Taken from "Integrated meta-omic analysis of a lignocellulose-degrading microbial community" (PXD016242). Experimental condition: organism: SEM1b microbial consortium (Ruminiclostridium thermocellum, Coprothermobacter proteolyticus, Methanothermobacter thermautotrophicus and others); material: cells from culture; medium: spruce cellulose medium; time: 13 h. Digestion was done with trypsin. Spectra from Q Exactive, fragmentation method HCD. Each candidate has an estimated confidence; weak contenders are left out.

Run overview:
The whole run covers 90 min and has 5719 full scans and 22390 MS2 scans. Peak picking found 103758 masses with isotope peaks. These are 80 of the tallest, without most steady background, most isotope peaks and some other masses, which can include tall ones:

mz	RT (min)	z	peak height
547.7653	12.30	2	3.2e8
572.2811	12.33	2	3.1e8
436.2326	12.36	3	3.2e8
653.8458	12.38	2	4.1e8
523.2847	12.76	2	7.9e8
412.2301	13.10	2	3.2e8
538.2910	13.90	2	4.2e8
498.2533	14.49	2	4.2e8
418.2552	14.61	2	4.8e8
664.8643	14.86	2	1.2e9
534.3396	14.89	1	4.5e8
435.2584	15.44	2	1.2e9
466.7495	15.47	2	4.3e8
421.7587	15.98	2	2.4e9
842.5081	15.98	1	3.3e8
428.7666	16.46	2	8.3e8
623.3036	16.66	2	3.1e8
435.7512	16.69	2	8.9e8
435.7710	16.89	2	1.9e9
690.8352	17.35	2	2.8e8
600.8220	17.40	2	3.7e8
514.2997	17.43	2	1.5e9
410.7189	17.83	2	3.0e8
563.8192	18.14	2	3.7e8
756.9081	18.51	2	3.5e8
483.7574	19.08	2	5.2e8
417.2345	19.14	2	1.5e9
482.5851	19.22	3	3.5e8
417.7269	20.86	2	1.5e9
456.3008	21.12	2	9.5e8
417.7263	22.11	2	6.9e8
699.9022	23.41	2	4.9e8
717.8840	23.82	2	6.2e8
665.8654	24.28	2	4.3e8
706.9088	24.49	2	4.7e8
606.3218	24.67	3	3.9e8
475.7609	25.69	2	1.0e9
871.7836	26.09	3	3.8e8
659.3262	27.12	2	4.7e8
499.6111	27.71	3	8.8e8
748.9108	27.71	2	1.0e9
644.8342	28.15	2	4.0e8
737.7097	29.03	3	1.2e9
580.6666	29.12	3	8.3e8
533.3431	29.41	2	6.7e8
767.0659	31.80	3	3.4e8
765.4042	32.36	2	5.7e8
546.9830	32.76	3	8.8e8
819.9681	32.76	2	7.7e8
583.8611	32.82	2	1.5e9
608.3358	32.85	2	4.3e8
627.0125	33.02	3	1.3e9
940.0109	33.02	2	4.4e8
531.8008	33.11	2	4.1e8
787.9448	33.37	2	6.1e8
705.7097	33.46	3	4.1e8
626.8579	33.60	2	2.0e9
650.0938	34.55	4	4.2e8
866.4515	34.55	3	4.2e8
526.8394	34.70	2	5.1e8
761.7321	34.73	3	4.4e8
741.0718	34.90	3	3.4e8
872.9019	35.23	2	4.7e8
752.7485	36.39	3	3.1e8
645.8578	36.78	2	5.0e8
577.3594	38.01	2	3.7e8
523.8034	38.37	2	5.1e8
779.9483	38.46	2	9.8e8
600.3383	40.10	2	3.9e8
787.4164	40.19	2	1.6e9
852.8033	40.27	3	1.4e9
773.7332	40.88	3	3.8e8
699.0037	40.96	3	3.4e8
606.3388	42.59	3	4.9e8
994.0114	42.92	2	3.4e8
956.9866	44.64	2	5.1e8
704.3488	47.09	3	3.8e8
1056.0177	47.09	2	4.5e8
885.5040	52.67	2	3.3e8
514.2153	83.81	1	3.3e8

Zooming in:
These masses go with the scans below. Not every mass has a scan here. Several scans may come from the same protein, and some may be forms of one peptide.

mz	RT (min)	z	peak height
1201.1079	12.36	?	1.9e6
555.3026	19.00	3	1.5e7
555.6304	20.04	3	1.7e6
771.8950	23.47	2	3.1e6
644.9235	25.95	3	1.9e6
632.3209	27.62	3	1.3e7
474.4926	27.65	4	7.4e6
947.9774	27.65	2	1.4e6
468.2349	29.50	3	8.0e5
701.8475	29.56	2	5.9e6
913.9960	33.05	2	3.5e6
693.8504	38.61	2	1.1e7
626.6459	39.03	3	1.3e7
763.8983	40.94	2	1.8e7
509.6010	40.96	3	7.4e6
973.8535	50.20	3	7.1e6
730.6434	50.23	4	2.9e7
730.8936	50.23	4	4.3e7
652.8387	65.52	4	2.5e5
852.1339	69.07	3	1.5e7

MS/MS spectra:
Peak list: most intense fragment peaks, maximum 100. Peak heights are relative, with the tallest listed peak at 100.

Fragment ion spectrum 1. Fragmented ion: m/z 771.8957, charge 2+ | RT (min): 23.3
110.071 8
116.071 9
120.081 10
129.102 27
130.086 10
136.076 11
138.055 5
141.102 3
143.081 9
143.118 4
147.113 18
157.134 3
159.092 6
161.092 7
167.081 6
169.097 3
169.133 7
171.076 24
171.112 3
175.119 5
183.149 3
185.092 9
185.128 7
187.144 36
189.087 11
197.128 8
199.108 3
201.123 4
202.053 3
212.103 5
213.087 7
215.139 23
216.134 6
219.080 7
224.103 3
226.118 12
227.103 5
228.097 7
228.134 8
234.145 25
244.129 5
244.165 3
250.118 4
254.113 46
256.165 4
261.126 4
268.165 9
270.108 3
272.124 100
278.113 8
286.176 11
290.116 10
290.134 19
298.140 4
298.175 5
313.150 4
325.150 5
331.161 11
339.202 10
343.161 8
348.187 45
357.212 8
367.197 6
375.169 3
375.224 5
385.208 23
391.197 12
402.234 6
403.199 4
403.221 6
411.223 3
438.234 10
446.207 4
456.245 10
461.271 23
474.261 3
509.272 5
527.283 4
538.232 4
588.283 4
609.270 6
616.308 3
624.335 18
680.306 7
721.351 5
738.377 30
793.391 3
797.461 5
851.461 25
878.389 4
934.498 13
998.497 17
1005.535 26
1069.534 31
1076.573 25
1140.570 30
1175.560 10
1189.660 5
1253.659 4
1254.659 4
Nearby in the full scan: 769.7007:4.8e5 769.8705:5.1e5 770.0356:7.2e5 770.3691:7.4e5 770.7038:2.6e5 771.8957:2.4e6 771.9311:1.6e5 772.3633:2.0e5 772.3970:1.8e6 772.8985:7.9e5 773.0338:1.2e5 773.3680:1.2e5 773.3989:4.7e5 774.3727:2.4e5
Candidate: STTLAAM(+15.99)INYINSK [99%]
Fragment matches: 129.102 (y1-H2O), 130.086 (y1-NH3), 136.076 (Imm-Y), 143.081 (int. AA), 147.113 (y1), 157.134 (int. LA-CO), 161.092 (a2), 171.076 (b2-H2O), 185.128 (int. LA), 187.144 (int. TL-CO), 189.087 (b2), 197.128 (int. TL-H2O), 215.139 (int. TL), 216.134 (y2-H2O), 219.080 (int. AM(+15.99)), 228.134 (int. IN), 234.145 (y2), 250.118 (int. NY-CO), 256.165 (int. LAA), 261.126 (int. M(+15.99)I), 268.165 (int. TLA-H2O), 272.124 (b3-H2O), 278.113 (int. NY), 286.176 (int. TLA), 290.116 (int. AAM(+15.99)), 290.134 (b3), 331.161 (y3-NH3), 348.187 (y3), 357.212 (int. TLAA), 375.169 (int. M(+15.99)IN), 375.224 (a4), 385.208 (b4-H2O), 391.197 (int. INY), 403.199 (int. LAAM(+15.99)), 403.221 (b4), 446.207 (int. AM(+15.99)IN), 456.245 (b5-H2O), 461.271 (y4), 527.283 (b6-H2O), 538.232 (int. M(+15.99)INY), 624.335 (y5), 721.351 (y6-NH3), 738.377 (y6), 851.461 (y7), 934.498 (y8-CH4SO), 998.497 (y8), 1005.535 (y9-CH4SO), 1069.534 (y9), 1076.573 (y10-CH4SO), 1140.570 (y10), 1189.660 (y11-CH4SO), 1253.659 (y11), 1254.659 (y11 13C)

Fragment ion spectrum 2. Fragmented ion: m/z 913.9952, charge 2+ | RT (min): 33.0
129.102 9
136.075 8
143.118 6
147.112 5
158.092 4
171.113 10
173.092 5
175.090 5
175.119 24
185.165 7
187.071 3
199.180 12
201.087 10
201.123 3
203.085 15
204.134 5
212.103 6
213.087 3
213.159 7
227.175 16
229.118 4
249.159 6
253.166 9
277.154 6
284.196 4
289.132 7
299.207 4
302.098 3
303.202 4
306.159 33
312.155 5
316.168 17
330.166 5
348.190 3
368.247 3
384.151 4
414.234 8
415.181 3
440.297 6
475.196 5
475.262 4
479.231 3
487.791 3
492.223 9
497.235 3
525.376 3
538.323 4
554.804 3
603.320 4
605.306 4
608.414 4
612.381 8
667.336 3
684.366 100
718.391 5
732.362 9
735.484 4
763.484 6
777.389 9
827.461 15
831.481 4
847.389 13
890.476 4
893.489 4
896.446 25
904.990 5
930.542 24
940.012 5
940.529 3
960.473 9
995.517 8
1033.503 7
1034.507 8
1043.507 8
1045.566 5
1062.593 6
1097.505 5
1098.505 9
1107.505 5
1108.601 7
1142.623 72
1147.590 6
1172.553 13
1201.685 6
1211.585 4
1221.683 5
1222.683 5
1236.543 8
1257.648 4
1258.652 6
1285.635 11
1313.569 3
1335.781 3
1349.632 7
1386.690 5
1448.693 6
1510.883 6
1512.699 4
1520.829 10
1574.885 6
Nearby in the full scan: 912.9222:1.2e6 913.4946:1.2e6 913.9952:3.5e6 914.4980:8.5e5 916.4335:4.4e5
Candidate: AVLREDPDVILIGEMR via the M+1 peak [99%]
Fragment matches: 143.118 (a2), 158.092 (y1-NH3), 171.113 (b2), 175.119 (y1), 185.165 (int. VL-CO), 187.071 (int. GE), 199.180 (int. IL-CO), 213.087 (int. DP), 213.159 (int. VL), 227.175 (int. IL), 284.196 (b3), 289.132 (y2-NH3), 306.159 (y2), 312.155 (int. PDV), 440.297 (b4), 475.196 (y4-NH3), 492.223 (y4), 538.323 (int. PDVIL), 554.804 (b10^2+), 605.306 (y5), 667.336 (b6-NH3), 684.366 (b6), 718.391 (y6), 831.481 (y7), 896.446 (b8), 930.542 (y8), 995.517 (b9), 1045.566 (y9), 1108.601 (b10), 1142.623 (y10), 1221.683 (b11), 1222.683 (b11 13C), 1257.648 (y11), 1258.652 (y11 13C), 1386.690 (y12), 1520.829 (b14)

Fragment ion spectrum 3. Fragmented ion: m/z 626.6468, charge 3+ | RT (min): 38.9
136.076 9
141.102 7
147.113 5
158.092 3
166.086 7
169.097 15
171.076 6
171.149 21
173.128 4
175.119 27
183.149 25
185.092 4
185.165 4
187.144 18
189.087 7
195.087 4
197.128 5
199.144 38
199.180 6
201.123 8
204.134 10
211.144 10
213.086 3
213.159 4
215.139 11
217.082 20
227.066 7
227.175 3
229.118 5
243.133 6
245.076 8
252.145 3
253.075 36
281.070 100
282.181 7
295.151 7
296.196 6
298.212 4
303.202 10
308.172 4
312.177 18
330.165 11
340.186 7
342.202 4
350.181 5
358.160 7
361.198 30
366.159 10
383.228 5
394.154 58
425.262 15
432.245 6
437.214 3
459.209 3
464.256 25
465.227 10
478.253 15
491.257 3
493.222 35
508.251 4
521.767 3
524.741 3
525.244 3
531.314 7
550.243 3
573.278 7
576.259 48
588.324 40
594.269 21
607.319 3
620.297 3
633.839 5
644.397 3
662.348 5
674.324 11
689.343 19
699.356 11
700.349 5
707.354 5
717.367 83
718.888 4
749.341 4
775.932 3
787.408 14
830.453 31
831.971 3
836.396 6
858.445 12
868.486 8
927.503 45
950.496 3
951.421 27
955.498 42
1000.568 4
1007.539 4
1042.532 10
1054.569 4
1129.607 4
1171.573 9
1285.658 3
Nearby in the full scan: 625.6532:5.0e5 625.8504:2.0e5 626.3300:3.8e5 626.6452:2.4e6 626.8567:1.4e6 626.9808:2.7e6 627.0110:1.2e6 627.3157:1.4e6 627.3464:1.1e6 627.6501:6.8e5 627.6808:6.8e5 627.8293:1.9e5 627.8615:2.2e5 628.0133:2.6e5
Candidate: C(+39.99)HIVTIEDPIEYLHR [75%]
Fragment matches: 136.076 (Imm-Y), 158.092 (y1-NH3), 173.128 (int. VT-CO), 175.119 (y1), 183.149 (int. PI-CO), 185.092 (int. DP-CO), 185.165 (int. IV-CO), 187.144 (int. TI-CO), 197.128 (int. TI-H2O), 201.123 (int. VT), 211.144 (int. PI), 213.086 (int. DP), 213.159 (int. IV), 215.139 (int. TI), 217.082 (int. ED-CO), 227.066 (int. ED-H2O), 243.133 (int. IE), 245.076 (int. ED), 253.075 (a2), 281.070 (b2), 295.151 (y2-NH3), 312.177 (y2), 340.186 (int. PIE), 350.181 (y5-H2O^2+), 358.160 (int. IED), 366.159 (a3), 394.154 (b3), 425.262 (y3), 459.209 (int. TIED), 464.256 (y7^2+), 465.227 (a4), 493.222 (b4), 521.767 (y8^2+), 524.741 (b9^2+), 525.244 (b9^2+ 13C), 576.259 (b5-H2O), 588.324 (y4), 594.269 (b5), 689.343 (b6-H2O), 699.356 (y5-H2O), 707.354 (b6), 717.367 (y5), 830.453 (y6), 836.396 (b7), 927.503 (y7), 951.421 (b8), 1042.532 (y8), 1171.573 (y9)

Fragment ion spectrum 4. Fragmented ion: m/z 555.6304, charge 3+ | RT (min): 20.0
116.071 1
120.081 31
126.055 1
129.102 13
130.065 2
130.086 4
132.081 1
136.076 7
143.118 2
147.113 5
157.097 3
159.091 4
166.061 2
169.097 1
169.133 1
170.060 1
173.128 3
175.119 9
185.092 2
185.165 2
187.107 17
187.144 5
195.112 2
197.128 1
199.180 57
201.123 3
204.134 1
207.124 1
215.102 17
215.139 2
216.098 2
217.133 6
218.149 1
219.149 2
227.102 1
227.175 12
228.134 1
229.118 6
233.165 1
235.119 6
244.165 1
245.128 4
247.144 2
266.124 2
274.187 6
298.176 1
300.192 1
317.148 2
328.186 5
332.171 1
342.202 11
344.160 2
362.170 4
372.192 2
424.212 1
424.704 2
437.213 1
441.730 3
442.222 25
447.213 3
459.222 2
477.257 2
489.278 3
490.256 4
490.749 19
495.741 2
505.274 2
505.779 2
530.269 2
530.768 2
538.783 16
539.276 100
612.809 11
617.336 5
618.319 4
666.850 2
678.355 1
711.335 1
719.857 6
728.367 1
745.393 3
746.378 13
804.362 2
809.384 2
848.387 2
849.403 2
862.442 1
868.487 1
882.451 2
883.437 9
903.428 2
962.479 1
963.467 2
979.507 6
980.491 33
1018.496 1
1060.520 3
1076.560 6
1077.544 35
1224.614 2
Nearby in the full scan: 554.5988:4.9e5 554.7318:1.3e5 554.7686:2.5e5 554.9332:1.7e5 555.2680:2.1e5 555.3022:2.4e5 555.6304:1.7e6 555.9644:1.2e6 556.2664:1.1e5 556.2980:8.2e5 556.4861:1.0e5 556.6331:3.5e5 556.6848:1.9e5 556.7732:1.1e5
Candidate: IIDVFPPHQ(+0.98)QSQVR [70%]; else IIDVFPPHQQ(+0.98)SQVR [20%]; else IIDVFPPHQQSQ(+0.98)VR [5%]
Fragment matches, assuming the first: 120.081 (Imm-F), 175.119 (y1), 187.107 (int. DV-CO), 195.112 (int. PP), 199.180 (a2), 201.123 (int. ID-CO), 207.124 (int. PH-CO), 215.102 (int. DV), 216.098 (int. QS), 217.133 (int. FP-CO), 219.149 (int. VF-CO), 227.175 (b2), 228.134 (int. QV), 229.118 (int. ID), 235.119 (int. PH), 245.128 (int. FP), 247.144 (int. VF), 274.187 (y2), 328.186 (int. IDV), 332.171 (int. PPH), 342.202 (b3), 362.170 (int. DVF), 442.222 (y7^2+), 459.222 (int. DVFP), 489.278 (y4), 490.749 (y8^2+), 530.269 (y9-H2O^2+), 530.768 (y9-H2O^2+ 13C), 539.276 (y9^2+), 612.809 (y10^2+), 617.336 (y5), 719.857 (y12^2+), 728.367 (y6-H2O), 746.378 (y6), 883.437 (y7), 962.479 (y8-H2O), 963.467 (y8-NH3), 980.491 (y8), 1060.520 (y9-NH3), 1077.544 (y9), 1224.614 (y10)

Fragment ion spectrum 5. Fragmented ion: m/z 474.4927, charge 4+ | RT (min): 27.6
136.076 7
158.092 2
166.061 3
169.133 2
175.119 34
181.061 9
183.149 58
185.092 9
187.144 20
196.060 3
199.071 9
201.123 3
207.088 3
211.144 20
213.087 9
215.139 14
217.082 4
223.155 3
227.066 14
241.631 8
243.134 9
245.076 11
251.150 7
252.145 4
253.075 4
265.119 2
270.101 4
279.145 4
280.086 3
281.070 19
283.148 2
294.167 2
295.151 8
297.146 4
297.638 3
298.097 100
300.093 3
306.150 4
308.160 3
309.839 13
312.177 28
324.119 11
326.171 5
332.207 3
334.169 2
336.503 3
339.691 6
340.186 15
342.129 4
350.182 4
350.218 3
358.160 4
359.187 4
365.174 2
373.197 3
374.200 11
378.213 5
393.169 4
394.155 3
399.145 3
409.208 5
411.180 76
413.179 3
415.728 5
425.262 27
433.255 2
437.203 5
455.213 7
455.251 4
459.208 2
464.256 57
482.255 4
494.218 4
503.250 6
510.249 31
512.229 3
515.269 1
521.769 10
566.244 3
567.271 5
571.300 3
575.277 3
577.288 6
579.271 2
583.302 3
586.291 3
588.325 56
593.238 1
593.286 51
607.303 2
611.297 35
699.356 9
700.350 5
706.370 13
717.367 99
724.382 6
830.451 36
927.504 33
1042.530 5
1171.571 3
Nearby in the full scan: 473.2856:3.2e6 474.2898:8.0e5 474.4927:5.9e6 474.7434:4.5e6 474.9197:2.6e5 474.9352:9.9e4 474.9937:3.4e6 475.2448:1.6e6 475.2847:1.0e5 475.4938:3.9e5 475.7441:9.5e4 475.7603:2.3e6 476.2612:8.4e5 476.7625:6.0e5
Candidate: C(+57.02)HIVTIEDPIEYLHR [99%]
Fragment matches: 136.076 (Imm-Y), 158.092 (y1-NH3), 175.119 (y1), 183.149 (int. PI-CO), 185.092 (int. DP-CO), 187.144 (int. TI-CO), 201.123 (int. VT), 211.144 (int. PI), 213.087 (int. DP), 215.139 (int. TI), 217.082 (int. ED-CO), 223.155 (int. HI-CO), 227.066 (int. ED-H2O), 243.134 (int. IE), 245.076 (int. ED), 251.150 (int. HI), 270.101 (a2), 280.086 (b2-H2O), 294.167 (y2-H2O), 295.151 (y2-NH3), 297.146 (b5-H2O^2+), 298.097 (b2), 306.150 (b5^2+), 309.839 (y7^3+), 312.177 (y2), 324.119 (int. EDP-H2O), 326.171 (int. DPI), 340.186 (int. PIE), 342.129 (int. EDP), 350.182 (y5-H2O^2+), 350.218 (int. HIV), 358.160 (int. IED), 359.187 (y5^2+), 393.169 (b3-H2O), 411.180 (b3), 415.728 (y6^2+), 425.262 (y3), 455.213 (int. IEDP), 455.251 (y7-H2O^2+), 459.208 (int. TIED), 464.256 (y7^2+), 482.255 (a4), 503.250 (int. PIEY), 510.249 (b4), 521.769 (y8^2+), 571.300 (y4-NH3), 577.288 (y9-H2O^2+), 583.302 (a5), 586.291 (y9^2+), 588.325 (y4), 593.286 (b5-H2O), 611.297 (b5), 699.356 (y5-H2O), 706.370 (b6-H2O), 717.367 (y5), 724.382 (b6), 830.451 (y6), 927.504 (y7), 1042.530 (y8), 1171.571 (y9)

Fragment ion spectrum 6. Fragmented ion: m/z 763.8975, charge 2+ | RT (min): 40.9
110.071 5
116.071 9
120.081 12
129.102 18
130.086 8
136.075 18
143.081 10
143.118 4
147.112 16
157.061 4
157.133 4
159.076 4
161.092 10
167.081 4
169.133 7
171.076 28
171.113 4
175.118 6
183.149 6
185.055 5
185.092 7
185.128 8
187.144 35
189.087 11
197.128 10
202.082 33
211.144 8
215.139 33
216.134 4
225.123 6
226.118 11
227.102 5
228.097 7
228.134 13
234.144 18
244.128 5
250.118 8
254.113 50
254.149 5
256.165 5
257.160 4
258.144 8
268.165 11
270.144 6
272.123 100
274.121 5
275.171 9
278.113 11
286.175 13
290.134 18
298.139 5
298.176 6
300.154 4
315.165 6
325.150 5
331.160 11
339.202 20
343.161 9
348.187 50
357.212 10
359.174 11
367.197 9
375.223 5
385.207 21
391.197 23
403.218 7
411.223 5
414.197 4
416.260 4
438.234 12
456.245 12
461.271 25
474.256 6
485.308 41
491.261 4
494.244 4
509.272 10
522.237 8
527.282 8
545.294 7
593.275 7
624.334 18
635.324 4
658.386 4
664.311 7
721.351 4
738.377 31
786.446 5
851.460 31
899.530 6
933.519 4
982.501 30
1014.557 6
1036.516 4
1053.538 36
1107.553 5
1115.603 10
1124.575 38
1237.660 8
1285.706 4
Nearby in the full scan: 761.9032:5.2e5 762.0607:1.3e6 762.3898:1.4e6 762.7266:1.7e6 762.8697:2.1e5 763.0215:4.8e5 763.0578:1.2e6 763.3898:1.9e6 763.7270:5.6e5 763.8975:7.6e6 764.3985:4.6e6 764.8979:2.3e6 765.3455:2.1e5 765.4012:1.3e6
Compared with scan 1, the neutral mass is about 16.00 Da lighter. Shared peaks include that scan's b4, y1, y2, y3, y4, y5, y6 and y7. Moved by the same mass: scan 1's y8 to 982.501, y9 to 1053.538, y10 to 1124.575, y11 to 1237.660.
Candidate: STTLAAMINYINSK [99%]
Fragment matches: 129.102 (y1-H2O), 130.086 (y1-NH3), 136.075 (Imm-Y), 143.081 (int. AA), 147.112 (y1), 157.133 (int. LA-CO), 161.092 (a2), 171.076 (b2-H2O), 185.128 (int. LA), 187.144 (int. TL-CO), 189.087 (b2), 197.128 (int. TL-H2O), 202.082 (int. NS), 215.139 (int. TL), 216.134 (y2-H2O), 228.134 (int. IN), 234.144 (y2), 250.118 (int. NY-CO), 256.165 (int. LAA), 268.165 (int. TLA-H2O), 272.123 (b3-H2O), 274.121 (int. AAM), 278.113 (int. NY), 286.175 (int. TLA), 290.134 (b3), 315.165 (int. INS), 331.160 (y3-NH3), 348.187 (y3), 357.212 (int. TLAA), 359.174 (int. MIN), 375.223 (a4), 385.207 (b4-H2O), 391.197 (int. INY), 403.218 (b4), 456.245 (b5-H2O), 461.271 (y4), 474.256 (b5), 522.237 (int. MINY), 545.294 (b6), 624.334 (y5), 721.351 (y6-NH3), 738.377 (y6), 851.460 (y7), 982.501 (y8), 1036.516 (y9-NH3), 1053.538 (y9), 1107.553 (y10-NH3), 1124.575 (y10), 1237.660 (y11)

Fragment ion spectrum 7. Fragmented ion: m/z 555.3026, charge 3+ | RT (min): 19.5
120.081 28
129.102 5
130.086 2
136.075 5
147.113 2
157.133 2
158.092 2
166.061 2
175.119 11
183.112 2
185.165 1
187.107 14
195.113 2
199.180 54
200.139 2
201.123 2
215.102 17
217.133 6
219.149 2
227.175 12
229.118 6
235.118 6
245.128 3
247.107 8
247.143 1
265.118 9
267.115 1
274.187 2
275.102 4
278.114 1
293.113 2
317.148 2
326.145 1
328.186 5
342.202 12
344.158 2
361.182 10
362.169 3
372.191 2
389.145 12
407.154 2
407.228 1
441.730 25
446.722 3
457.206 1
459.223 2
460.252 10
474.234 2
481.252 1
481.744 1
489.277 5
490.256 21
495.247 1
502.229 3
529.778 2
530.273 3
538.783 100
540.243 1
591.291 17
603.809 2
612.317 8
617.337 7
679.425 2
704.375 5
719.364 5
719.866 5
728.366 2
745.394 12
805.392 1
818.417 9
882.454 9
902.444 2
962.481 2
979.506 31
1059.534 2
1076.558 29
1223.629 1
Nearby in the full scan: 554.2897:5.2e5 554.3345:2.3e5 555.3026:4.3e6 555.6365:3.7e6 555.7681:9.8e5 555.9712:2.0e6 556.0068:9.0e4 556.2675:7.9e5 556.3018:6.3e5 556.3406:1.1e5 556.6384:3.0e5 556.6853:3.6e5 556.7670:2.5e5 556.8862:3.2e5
Candidate: IIDVFPPHQQSQVR [99%]
Fragment matches: 120.081 (Imm-F), 158.092 (y1-NH3), 175.119 (y1), 187.107 (int. DV-CO), 195.113 (int. PP), 199.180 (a2), 201.123 (int. ID-CO), 215.102 (int. DV), 217.133 (int. FP-CO), 219.149 (int. VF-CO), 227.175 (b2), 229.118 (int. ID), 235.118 (int. PH), 245.128 (int. FP), 247.143 (int. VF), 274.187 (y2), 326.145 (int. QQS-H2O), 328.186 (int. IDV), 342.202 (b3), 344.158 (int. QQS), 362.169 (int. DVF), 441.730 (y7^2+), 459.223 (int. DVFP), 460.252 (b8^2+), 481.252 (y8-H2O^2+), 481.744 (y8-NH3^2+), 489.277 (y4), 490.256 (y8^2+), 529.778 (y9-H2O^2+), 530.273 (y9-NH3^2+), 538.783 (y9^2+), 603.809 (y10-NH3^2+), 612.317 (y10^2+), 617.337 (y5), 719.364 (y12^2+), 719.866 (y12^2+ 13C), 728.366 (y6-NH3), 745.394 (y6), 882.454 (y7), 962.481 (y8-NH3), 979.506 (y8), 1059.534 (y9-NH3), 1076.558 (y9), 1223.629 (y10)

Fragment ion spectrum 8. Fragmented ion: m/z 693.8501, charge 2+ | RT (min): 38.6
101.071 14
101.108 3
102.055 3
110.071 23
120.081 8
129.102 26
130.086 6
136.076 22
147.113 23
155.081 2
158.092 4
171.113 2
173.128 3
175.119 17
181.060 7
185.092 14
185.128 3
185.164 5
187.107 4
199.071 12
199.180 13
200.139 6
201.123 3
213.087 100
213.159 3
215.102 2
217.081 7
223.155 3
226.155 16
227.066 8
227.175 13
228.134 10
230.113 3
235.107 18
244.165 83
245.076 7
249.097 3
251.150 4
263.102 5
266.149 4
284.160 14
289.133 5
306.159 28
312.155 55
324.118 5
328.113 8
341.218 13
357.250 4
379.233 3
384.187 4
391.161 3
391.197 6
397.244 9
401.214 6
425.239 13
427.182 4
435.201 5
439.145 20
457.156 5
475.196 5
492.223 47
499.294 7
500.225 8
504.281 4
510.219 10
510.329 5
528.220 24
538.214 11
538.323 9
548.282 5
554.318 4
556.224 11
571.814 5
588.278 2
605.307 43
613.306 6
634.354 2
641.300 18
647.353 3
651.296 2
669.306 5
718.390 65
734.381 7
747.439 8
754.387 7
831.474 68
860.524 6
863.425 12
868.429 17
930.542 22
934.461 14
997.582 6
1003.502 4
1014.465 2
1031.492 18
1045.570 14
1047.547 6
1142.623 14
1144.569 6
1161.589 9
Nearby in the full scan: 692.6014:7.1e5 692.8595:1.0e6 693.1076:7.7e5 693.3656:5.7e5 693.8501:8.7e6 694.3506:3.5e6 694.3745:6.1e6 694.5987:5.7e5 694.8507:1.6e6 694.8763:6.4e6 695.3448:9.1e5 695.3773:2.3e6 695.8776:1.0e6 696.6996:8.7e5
Candidate: EDPDVILIGEMR [99%]
Fragment matches: 102.055 (a1), 158.092 (y1-NH3), 175.119 (y1), 217.081 (a2), 227.066 (b2-H2O), 245.076 (b2), 289.133 (y2-NH3), 306.159 (y2), 312.155 (int. PDV), 324.118 (b3-H2O), 328.113 (int. DPD), 425.239 (int. PDVI), 427.182 (int. DPDV), 435.201 (y3), 439.145 (b4-H2O), 457.156 (b4), 475.196 (y4-NH3), 492.223 (y4), 538.214 (b5-H2O), 538.323 (int. PDVIL), 556.224 (b5), 571.814 (y10^2+), 588.278 (y5-NH3), 605.307 (y5), 651.296 (b6-H2O), 669.306 (b6), 718.390 (y6), 831.474 (y7), 930.542 (y8), 1045.570 (y9), 1142.623 (y10)
Probable co-eluting peptide: DFQHILNYLPK (2+, m/z 694.37): 147.113 (y1), 244.165 (y2), 263.102 (b2), 357.250 (y3), 391.161 (b3), 528.220 (b4), 634.354 (y5), 641.300 (b5), 747.439 (y6), 754.387 (b6), 860.524 (y7), 868.429 (b7), 997.582 (y8), 1031.492 (b8), 1144.569 (b9)

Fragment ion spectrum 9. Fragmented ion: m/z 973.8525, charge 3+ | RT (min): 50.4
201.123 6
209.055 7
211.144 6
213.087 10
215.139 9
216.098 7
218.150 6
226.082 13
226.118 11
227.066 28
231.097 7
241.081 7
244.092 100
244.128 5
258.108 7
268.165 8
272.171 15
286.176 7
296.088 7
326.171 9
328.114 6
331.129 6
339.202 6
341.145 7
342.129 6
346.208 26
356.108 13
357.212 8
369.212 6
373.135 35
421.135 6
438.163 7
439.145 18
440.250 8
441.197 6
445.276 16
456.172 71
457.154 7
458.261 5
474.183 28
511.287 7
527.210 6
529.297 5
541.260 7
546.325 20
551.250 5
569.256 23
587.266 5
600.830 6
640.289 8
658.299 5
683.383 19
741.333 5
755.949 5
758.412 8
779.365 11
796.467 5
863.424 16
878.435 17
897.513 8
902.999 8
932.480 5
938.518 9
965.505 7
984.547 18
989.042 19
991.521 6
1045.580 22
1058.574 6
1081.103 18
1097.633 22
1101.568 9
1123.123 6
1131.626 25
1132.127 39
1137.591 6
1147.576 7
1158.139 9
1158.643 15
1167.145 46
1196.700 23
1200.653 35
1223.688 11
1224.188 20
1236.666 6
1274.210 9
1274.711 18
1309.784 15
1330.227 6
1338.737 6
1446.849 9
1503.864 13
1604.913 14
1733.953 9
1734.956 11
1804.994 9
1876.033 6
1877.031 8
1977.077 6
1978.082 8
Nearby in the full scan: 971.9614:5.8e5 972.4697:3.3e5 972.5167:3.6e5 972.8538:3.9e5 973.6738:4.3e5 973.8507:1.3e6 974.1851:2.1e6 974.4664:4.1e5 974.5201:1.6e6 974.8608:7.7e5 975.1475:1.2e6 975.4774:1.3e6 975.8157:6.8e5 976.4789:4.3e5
Candidate: DQETIATALTAAETGHLVLSTLHTVGAAK [99%]
Fragment matches: 201.123 (y2-NH3), 213.087 (int. ET-H2O), 215.139 (int. TI), 216.098 (a2), 218.150 (y2), 226.082 (b2-H2O), 226.118 (int. ATA-H2O), 227.066 (b2-NH3), 231.097 (int. ET), 244.092 (b2), 244.128 (int. ATA), 258.108 (int. QE), 268.165 (int. TIA-H2O), 286.176 (int. TIA), 346.208 (y4), 356.108 (b3-NH3), 357.212 (int. IATA), 373.135 (b3), 445.276 (y5), 456.172 (b4-H2O), 457.154 (b4-NH3), 474.183 (b4), 529.297 (y6-NH3), 546.325 (y6), 569.256 (b5-H2O), 587.266 (b5), 640.289 (b6-H2O), 658.299 (b6), 683.383 (y7), 796.467 (y8), 897.513 (y9), 902.999 (y18^2+), 938.518 (y19^2+), 984.547 (y10), 989.042 (y20^2+), 1045.580 (y21^2+), 1081.103 (y22^2+), 1097.633 (y11), 1123.123 (y23-NH3^2+), 1131.626 (y23^2+), 1132.127 (y23^2+ 13C), 1158.139 (y24-H2O^2+), 1158.643 (y24-H2O^2+ 13C), 1167.145 (y24^2+), 1196.700 (y12), 1223.688 (y25^2+), 1224.188 (y25^2+ 13C), 1274.210 (y26^2+), 1274.711 (y26^2+ 13C), 1309.784 (y13), 1330.227 (y27-NH3^2+), 1338.737 (y27^2+), 1446.849 (y14), 1503.864 (y15), 1604.913 (y16), 1733.953 (y17), 1734.956 (y17 13C), 1804.994 (y18), 1876.033 (y19), 1877.031 (y19 13C), 1977.077 (y20), 1978.082 (y20 13C)

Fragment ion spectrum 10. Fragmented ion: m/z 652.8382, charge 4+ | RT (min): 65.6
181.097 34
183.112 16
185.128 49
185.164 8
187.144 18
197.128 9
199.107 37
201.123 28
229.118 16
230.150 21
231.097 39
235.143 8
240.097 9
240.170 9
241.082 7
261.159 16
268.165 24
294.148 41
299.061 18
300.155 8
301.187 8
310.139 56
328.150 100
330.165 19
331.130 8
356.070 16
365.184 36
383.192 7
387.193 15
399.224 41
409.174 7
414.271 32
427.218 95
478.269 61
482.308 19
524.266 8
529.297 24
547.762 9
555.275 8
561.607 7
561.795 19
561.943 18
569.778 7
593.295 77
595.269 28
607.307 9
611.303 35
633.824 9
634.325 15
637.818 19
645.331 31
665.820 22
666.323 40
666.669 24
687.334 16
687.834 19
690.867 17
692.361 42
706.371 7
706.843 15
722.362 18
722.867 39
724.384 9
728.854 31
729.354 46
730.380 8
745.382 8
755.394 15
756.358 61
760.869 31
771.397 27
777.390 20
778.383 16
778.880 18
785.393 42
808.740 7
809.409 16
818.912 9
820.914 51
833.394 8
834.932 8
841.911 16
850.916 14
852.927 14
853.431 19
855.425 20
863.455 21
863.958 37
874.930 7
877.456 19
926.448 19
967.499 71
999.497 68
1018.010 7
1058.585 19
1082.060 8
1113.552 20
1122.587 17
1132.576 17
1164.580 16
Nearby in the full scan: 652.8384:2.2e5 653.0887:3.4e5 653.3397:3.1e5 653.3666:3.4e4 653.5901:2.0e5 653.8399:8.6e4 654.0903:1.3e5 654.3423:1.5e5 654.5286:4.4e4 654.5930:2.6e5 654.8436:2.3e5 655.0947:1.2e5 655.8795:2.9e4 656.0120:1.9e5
Candidate: no confident match

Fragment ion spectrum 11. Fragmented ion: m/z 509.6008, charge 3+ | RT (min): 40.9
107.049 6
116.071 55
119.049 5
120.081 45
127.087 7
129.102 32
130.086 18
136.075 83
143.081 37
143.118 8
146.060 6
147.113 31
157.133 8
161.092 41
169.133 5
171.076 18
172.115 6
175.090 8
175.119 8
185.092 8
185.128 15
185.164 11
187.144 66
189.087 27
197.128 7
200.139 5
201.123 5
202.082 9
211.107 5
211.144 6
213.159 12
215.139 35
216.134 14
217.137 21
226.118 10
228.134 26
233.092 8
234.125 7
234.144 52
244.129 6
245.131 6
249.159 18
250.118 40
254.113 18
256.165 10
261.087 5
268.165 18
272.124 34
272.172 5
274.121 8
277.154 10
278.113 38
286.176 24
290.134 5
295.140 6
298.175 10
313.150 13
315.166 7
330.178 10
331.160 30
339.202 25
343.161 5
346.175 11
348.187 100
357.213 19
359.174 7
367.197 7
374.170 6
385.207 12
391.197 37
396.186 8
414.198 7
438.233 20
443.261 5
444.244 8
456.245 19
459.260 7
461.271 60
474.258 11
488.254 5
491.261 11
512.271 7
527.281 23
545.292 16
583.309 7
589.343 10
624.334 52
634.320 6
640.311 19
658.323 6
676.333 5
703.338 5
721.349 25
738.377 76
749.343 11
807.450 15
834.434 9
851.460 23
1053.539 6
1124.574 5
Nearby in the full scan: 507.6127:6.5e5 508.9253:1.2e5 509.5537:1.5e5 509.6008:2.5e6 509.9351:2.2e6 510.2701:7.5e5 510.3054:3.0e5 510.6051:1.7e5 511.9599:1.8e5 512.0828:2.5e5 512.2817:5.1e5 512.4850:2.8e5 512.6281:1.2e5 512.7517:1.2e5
Same neutral mass as scan 6, at another charge and at about the same time. Recurring here: that scan's y2, y3, y4, y5, y6, y7, y9 and y10.
Candidate: STTLAAMINYINSK [99%]
Fragment matches: 129.102 (y1-H2O), 130.086 (y1-NH3), 136.075 (Imm-Y), 143.081 (int. AA), 147.113 (y1), 157.133 (int. LA-CO), 161.092 (a2), 171.076 (b2-H2O), 185.128 (int. LA), 187.144 (int. TL-CO), 189.087 (b2), 197.128 (int. TL-H2O), 200.139 (int. IN-CO), 202.082 (int. NS), 215.139 (int. TL), 216.134 (y2-H2O), 217.137 (int. MI-CO), 228.134 (int. IN), 234.144 (y2), 245.131 (int. MI), 249.159 (int. YI-CO), 250.118 (int. NY-CO), 256.165 (int. LAA), 268.165 (int. TLA-H2O), 272.124 (b3-H2O), 274.121 (int. AAM), 277.154 (int. YI), 278.113 (int. NY), 286.176 (int. TLA), 290.134 (b3), 315.166 (int. INS), 330.178 (y3-H2O), 331.160 (y3-NH3), 348.187 (y3), 357.213 (int. TLAA), 359.174 (int. MIN), 385.207 (b4-H2O), 391.197 (int. INY), 443.261 (y4-H2O), 444.244 (y4-NH3), 456.245 (b5-H2O), 461.271 (y4), 474.258 (b5), 545.292 (b6), 624.334 (y5), 658.323 (b7-H2O), 676.333 (b7), 721.349 (y6-NH3), 738.377 (y6), 834.434 (y7-NH3), 851.460 (y7), 1053.539 (y9), 1124.574 (y10)

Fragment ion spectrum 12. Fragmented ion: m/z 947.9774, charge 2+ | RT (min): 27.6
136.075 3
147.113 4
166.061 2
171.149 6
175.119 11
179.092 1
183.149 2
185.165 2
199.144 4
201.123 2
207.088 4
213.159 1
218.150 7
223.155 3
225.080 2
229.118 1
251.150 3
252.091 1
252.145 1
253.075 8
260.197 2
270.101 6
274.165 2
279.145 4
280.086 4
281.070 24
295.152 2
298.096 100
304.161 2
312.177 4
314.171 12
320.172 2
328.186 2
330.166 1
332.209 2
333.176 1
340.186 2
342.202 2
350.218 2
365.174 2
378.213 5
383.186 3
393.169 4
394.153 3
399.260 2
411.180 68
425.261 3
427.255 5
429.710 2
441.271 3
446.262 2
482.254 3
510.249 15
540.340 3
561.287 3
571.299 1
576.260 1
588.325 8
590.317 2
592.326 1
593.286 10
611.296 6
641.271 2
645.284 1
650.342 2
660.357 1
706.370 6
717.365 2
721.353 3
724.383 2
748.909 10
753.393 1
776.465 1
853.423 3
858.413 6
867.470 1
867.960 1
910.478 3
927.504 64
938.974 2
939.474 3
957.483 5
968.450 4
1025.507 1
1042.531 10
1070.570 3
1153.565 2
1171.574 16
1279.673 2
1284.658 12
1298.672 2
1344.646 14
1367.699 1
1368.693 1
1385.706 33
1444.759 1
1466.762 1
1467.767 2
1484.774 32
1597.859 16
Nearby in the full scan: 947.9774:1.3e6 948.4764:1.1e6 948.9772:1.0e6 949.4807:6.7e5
Same neutral mass as scan 5, in a different charge state and at about the same time. The peaks in common include that scan's y1, y2, y3, y4, y5, y7, y8 and y9.
Candidate: C(+57.02)HIVTIEDPIEYLHR [99%]
Fragment matches: 136.075 (Imm-Y), 175.119 (y1), 185.165 (int. IV-CO), 201.123 (int. VT), 213.159 (int. IV), 223.155 (int. HI-CO), 251.150 (int. HI), 270.101 (a2), 280.086 (b2-H2O), 295.152 (y2-NH3), 298.096 (b2), 312.177 (y2), 340.186 (int. PIE), 350.218 (int. HIV), 383.186 (a3), 393.169 (b3-H2O), 411.180 (b3), 425.261 (y3), 482.254 (a4), 510.249 (b4), 571.299 (y4-NH3), 588.325 (y4), 593.286 (b5-H2O), 611.296 (b5), 706.370 (b6-H2O), 717.365 (y5), 724.383 (b6), 753.393 (int. PIEYLH), 853.423 (b7), 867.960 (y14^2+), 910.478 (y7-NH3), 927.504 (y7), 938.974 (precursor-H2O^2+), 939.474 (precursor-H2O^2+ 13C), 968.450 (b8), 1025.507 (y8-NH3), 1042.531 (y8), 1153.565 (y9-H2O), 1171.574 (y9), 1284.658 (y10), 1367.699 (y11-H2O), 1368.693 (y11-H2O 13C), 1385.706 (y11), 1466.762 (y12-H2O), 1467.767 (y12-H2O 13C), 1484.774 (y12), 1597.859 (y13)

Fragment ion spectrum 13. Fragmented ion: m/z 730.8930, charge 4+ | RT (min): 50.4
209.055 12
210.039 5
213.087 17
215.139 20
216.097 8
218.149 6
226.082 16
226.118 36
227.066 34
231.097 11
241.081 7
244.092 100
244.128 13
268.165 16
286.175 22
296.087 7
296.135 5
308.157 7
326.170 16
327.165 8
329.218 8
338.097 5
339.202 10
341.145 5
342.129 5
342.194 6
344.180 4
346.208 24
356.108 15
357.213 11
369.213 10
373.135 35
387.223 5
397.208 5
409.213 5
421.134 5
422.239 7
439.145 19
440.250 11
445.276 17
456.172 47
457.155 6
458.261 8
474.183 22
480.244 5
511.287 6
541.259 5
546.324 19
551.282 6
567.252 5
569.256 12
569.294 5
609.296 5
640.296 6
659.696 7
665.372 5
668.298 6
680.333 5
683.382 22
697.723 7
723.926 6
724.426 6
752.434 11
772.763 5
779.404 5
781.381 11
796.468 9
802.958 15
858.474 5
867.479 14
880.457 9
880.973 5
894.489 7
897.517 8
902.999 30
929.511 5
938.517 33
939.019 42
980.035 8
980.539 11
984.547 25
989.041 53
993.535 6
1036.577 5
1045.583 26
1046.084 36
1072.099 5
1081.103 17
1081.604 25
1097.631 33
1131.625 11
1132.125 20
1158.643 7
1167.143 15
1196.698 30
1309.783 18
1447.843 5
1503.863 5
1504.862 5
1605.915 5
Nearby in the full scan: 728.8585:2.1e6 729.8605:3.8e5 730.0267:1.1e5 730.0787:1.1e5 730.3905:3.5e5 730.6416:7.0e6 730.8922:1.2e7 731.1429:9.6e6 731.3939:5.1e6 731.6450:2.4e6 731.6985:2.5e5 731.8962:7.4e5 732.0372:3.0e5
Candidate: DQETIATALTAAETGHLVLSTLHTVGAAK via the M+1 peak [99%]
Fragment matches: 213.087 (int. ET-H2O), 215.139 (int. TI), 216.097 (a2), 218.149 (y2), 226.082 (b2-H2O), 226.118 (int. ATA-H2O), 227.066 (b2-NH3), 231.097 (int. ET), 244.092 (b2), 244.128 (int. ATA), 268.165 (int. TIA-H2O), 286.175 (int. TIA), 296.135 (int. TGH), 326.170 (int. ETI-H2O), 342.194 (y7^2+), 344.180 (int. ETI), 346.208 (y4), 356.108 (b3-NH3), 357.213 (int. IATA), 373.135 (b3), 387.223 (int. TIAT), 445.276 (y5), 456.172 (b4-H2O), 457.155 (b4-NH3), 474.183 (b4), 546.324 (y6), 569.256 (b5-H2O), 640.296 (b6-H2O), 659.696 (y20^3+), 665.372 (y7-H2O), 683.382 (y7), 723.926 (y14^2+), 724.426 (y14^2+ 13C), 752.434 (y15^2+), 796.468 (y8), 802.958 (y16^2+), 858.474 (y17-H2O^2+), 867.479 (y17^2+), 894.489 (y18-NH3^2+), 897.517 (y9), 902.999 (y18^2+), 929.511 (y19-H2O^2+), 938.517 (y19^2+), 939.019 (y19^2+ 13C), 980.035 (y20-H2O^2+), 980.539 (y20-H2O^2+ 13C), 984.547 (y10), 989.041 (y20^2+), 1036.577 (y21-H2O^2+), 1045.583 (y21^2+), 1046.084 (y21^2+ 13C), 1072.099 (y22-H2O^2+), 1081.103 (y22^2+), 1081.604 (y22^2+ 13C), 1097.631 (y11), 1131.625 (y23^2+), 1132.125 (y23^2+ 13C), 1167.143 (y24^2+), 1196.698 (y12), 1309.783 (y13), 1503.863 (y15), 1504.862 (y15 13C)

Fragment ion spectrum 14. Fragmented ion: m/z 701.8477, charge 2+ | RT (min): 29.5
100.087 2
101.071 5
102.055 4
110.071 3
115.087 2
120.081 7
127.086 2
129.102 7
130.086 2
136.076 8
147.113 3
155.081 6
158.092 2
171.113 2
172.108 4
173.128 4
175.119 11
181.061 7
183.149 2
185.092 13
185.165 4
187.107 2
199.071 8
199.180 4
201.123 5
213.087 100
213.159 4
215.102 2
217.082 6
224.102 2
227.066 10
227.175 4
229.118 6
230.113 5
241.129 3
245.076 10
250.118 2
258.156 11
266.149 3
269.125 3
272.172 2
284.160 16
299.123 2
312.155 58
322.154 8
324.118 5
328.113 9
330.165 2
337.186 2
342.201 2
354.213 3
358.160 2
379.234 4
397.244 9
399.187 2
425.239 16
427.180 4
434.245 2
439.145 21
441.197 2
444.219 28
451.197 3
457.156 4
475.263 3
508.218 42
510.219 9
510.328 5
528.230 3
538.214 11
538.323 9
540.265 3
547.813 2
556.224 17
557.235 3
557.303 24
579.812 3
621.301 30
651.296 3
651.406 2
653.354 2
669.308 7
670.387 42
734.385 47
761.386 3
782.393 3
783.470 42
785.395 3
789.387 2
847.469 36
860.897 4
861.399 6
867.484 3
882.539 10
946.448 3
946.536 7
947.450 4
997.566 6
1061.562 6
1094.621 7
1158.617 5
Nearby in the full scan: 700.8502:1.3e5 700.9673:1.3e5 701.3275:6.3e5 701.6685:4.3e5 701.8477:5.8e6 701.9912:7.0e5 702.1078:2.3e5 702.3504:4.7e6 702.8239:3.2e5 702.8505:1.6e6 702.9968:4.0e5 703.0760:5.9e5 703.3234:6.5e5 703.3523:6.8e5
Relative to scan 8, this peptide measures about 16.00 Da heavier. Shared peaks include that scan's b2, b4, b5, b6 and y1. Moved by the same mass: that scan's y2 to 322.154, y3 to 451.197, y4 to 508.218, y5 to 621.301, y6 to 734.385.
Candidate: EDPDVILIGEM(+15.99)R [99%]
Fragment matches: 102.055 (a1), 158.092 (y1-NH3), 175.119 (y1), 217.082 (a2), 227.066 (b2-H2O), 245.076 (b2), 258.156 (y2-CH4SO), 312.155 (int. PDV), 322.154 (y2), 324.118 (b3-H2O), 328.113 (int. DPD), 425.239 (int. PDVI), 427.180 (int. DPDV), 439.145 (b4-H2O), 444.219 (y4-CH4SO), 451.197 (y3), 457.156 (b4), 508.218 (y4), 528.230 (a5), 538.214 (b5-H2O), 538.323 (int. PDVIL), 547.813 (y10-CH4SO^2+), 556.224 (b5), 557.303 (y5-CH4SO), 579.812 (y10^2+), 621.301 (y5), 651.296 (b6-H2O), 651.406 (int. PDVILI), 669.308 (b6), 670.387 (y6-CH4SO), 734.385 (y6), 782.393 (b7), 783.470 (y7-CH4SO), 847.469 (y7), 882.539 (y8-CH4SO), 946.536 (y8), 997.566 (y9-CH4SO), 1061.562 (y9), 1094.621 (y10-CH4SO), 1158.617 (y10)

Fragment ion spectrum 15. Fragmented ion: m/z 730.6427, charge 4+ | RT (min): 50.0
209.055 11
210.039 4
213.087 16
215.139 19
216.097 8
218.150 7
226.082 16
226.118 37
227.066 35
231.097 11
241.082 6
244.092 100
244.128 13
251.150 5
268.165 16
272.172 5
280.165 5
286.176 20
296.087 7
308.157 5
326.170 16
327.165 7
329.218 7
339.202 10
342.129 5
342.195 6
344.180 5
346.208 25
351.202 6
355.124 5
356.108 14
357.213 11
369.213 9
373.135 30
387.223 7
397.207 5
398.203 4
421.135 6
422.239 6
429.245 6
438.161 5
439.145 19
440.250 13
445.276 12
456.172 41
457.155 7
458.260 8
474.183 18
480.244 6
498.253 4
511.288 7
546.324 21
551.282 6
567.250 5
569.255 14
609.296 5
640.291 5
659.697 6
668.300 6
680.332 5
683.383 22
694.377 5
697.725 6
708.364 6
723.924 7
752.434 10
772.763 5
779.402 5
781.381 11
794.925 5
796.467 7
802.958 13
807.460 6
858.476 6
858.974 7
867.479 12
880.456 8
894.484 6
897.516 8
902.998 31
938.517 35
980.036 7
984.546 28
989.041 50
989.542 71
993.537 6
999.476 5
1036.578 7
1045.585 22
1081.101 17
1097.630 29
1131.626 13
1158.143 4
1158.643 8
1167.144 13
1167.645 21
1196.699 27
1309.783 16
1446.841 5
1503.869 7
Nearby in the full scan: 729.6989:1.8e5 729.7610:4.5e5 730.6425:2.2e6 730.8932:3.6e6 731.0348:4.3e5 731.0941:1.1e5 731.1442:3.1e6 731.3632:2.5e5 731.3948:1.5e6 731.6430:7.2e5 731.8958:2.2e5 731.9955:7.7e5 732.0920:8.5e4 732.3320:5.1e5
The same neutral mass as scan 9, at another charge and at about the same time. Shared peaks include that scan's y15, y18^2+, y19^2+, y20^2+, y21^2+, y22^2+, y23^2+ and y24^2+.
Candidate: DQETIATALTAAETGHLVLSTLHTVGAAK [99%]
Fragment matches: 213.087 (int. ET-H2O), 215.139 (int. TI), 216.097 (a2), 218.150 (y2), 226.082 (b2-H2O), 226.118 (int. ATA-H2O), 227.066 (b2-NH3), 231.097 (int. ET), 244.092 (b2), 244.128 (int. ATA), 251.150 (int. HL), 268.165 (int. TIA-H2O), 286.176 (int. TIA), 326.170 (int. ETI-H2O), 342.195 (y7^2+), 344.180 (int. ETI), 346.208 (y4), 355.124 (b3-H2O), 356.108 (b3-NH3), 357.213 (int. IATA), 373.135 (b3), 387.223 (int. TIAT), 445.276 (y5), 456.172 (b4-H2O), 457.155 (b4-NH3), 474.183 (b4), 546.324 (y6), 569.255 (b5-H2O), 640.291 (b6-H2O), 659.697 (y20^3+), 683.383 (y7), 723.924 (y14^2+), 752.434 (y15^2+), 796.467 (y8), 802.958 (y16^2+), 858.476 (y17-H2O^2+), 858.974 (y17-NH3^2+), 867.479 (y17^2+), 894.484 (y18-NH3^2+), 897.516 (y9), 902.998 (y18^2+), 938.517 (y19^2+), 980.036 (y20-H2O^2+), 984.546 (y10), 989.041 (y20^2+), 989.542 (y20^2+ 13C), 1036.578 (y21-H2O^2+), 1045.585 (y21^2+), 1081.101 (y22^2+), 1097.630 (y11), 1131.626 (y23^2+), 1158.143 (y24-H2O^2+), 1158.643 (y24-H2O^2+ 13C), 1167.144 (y24^2+), 1167.645 (y24^2+ 13C), 1196.699 (y12), 1309.783 (y13), 1446.841 (y14), 1503.869 (y15)

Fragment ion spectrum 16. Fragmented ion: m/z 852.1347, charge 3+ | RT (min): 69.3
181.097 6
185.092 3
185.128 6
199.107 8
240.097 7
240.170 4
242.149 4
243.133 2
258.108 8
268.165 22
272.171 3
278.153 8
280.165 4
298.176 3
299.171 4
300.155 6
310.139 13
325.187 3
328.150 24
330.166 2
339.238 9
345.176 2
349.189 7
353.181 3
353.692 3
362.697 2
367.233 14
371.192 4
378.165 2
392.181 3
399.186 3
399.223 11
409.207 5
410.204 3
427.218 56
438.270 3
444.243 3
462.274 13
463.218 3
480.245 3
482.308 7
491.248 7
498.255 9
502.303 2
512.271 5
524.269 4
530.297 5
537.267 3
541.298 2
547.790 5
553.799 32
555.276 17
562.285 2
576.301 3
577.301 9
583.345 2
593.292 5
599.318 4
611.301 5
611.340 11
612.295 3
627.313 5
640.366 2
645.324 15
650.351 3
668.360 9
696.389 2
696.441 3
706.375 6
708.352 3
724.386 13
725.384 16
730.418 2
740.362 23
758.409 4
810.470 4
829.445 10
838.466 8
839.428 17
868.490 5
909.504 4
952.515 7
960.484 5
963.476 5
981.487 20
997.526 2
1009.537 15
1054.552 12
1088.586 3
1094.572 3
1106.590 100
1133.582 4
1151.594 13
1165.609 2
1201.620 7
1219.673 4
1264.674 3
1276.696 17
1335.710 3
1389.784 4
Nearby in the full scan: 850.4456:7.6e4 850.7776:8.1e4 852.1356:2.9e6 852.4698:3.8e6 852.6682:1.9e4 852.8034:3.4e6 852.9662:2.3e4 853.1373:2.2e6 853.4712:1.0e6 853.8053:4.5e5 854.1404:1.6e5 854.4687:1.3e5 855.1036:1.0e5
Candidate: AIPTEVPSIEQLGLPGLVYDLAMK [98%]
Fragment matches: 185.128 (b2), 268.165 (int. GLP), 278.153 (y2), 280.165 (int. PSI-H2O), 298.176 (int. PSI), 299.171 (int. QLG), 300.155 (int. DLA), 310.139 (int. PTE-H2O), 325.187 (int. GLPG), 328.150 (int. PTE), 330.166 (int. TEV), 349.189 (y3), 353.181 (int. IEQ-H2O), 367.233 (int. PGLV), 371.192 (int. IEQ), 378.165 (int. VYD), 392.181 (int. YDL), 427.218 (int. PTEV), 462.274 (y4), 463.218 (int. YDLA), 491.248 (int. LVYD), 512.271 (b5), 524.269 (int. PTEVP), 530.297 (int. PGLVY), 553.799 (y10^2+), 555.276 (int. PSIEQ), 577.301 (y5), 583.345 (a6), 611.301 (int. PTEVPS), 611.340 (b6), 645.324 (int. PGLVYD), 668.360 (int. PSIEQL), 740.362 (y6), 758.409 (y21^3+), 839.428 (y7), 952.515 (y8), 1009.537 (y9), 1088.586 (y10-H2O), 1106.590 (y10), 1165.609 (b11), 1219.673 (y11), 1276.696 (y12), 1335.710 (b13), 1389.784 (y13)

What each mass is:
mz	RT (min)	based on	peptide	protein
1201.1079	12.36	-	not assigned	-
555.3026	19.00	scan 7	IIDVFPPHQQSQVR	Twitching motility protein (A3DEF9)
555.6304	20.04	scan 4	IIDVFPPHQ(+0.98)QSQVR (site uncertain)	Twitching motility protein (A3DEF9)
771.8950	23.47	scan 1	STTLAAM(+15.99)INYINSK	Twitching motility protein (A3DEF9)
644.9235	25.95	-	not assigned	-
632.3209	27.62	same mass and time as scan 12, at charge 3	C(+57.02)HIVTIEDPIEYLHR	Twitching motility protein (A3DEF9)
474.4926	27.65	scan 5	C(+57.02)HIVTIEDPIEYLHR	Twitching motility protein (A3DEF9)
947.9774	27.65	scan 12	C(+57.02)HIVTIEDPIEYLHR	Twitching motility protein (A3DEF9)
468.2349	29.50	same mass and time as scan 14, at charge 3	EDPDVILIGEM(+15.99)R	Twitching motility protein (A3DEF9)
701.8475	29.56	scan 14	EDPDVILIGEM(+15.99)R	Twitching motility protein (A3DEF9)
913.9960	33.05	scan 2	AVLREDPDVILIGEMR via the M+1 peak	Twitching motility protein (A3DEF9)
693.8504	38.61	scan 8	EDPDVILIGEMR	Twitching motility protein (A3DEF9)
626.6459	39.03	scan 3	C(+39.99)HIVTIEDPIEYLHR (uncertain)	Twitching motility protein (A3DEF9), if the peptide is right
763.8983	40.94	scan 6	STTLAAMINYINSK	Twitching motility protein (A3DEF9)
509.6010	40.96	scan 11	STTLAAMINYINSK	Twitching motility protein (A3DEF9)
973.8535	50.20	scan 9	DQETIATALTAAETGHLVLSTLHTVGAAK	Twitching motility protein (A3DEF9)
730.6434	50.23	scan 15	DQETIATALTAAETGHLVLSTLHTVGAAK	Twitching motility protein (A3DEF9)
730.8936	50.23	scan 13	DQETIATALTAAETGHLVLSTLHTVGAAK via the M+1 peak	Twitching motility protein (A3DEF9)
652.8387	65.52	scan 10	not assigned	-
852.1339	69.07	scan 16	AIPTEVPSIEQLGLPGLVYDLAMK	Twitching motility protein (A3DEF9)

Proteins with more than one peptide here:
- Scans 1, 2, 4, 5, 6, 7, 8, 9, 11, 12, 13, 14, 15 and 16: 7 peptides of Twitching motility protein (Cthe_1106, A3DEF9, Acetivibrio thermocellus). These scans cover residues 98-121, 137-150, 153-167, 191-235 and 240-253 of its 351 residues. Scan 3 may belong here too.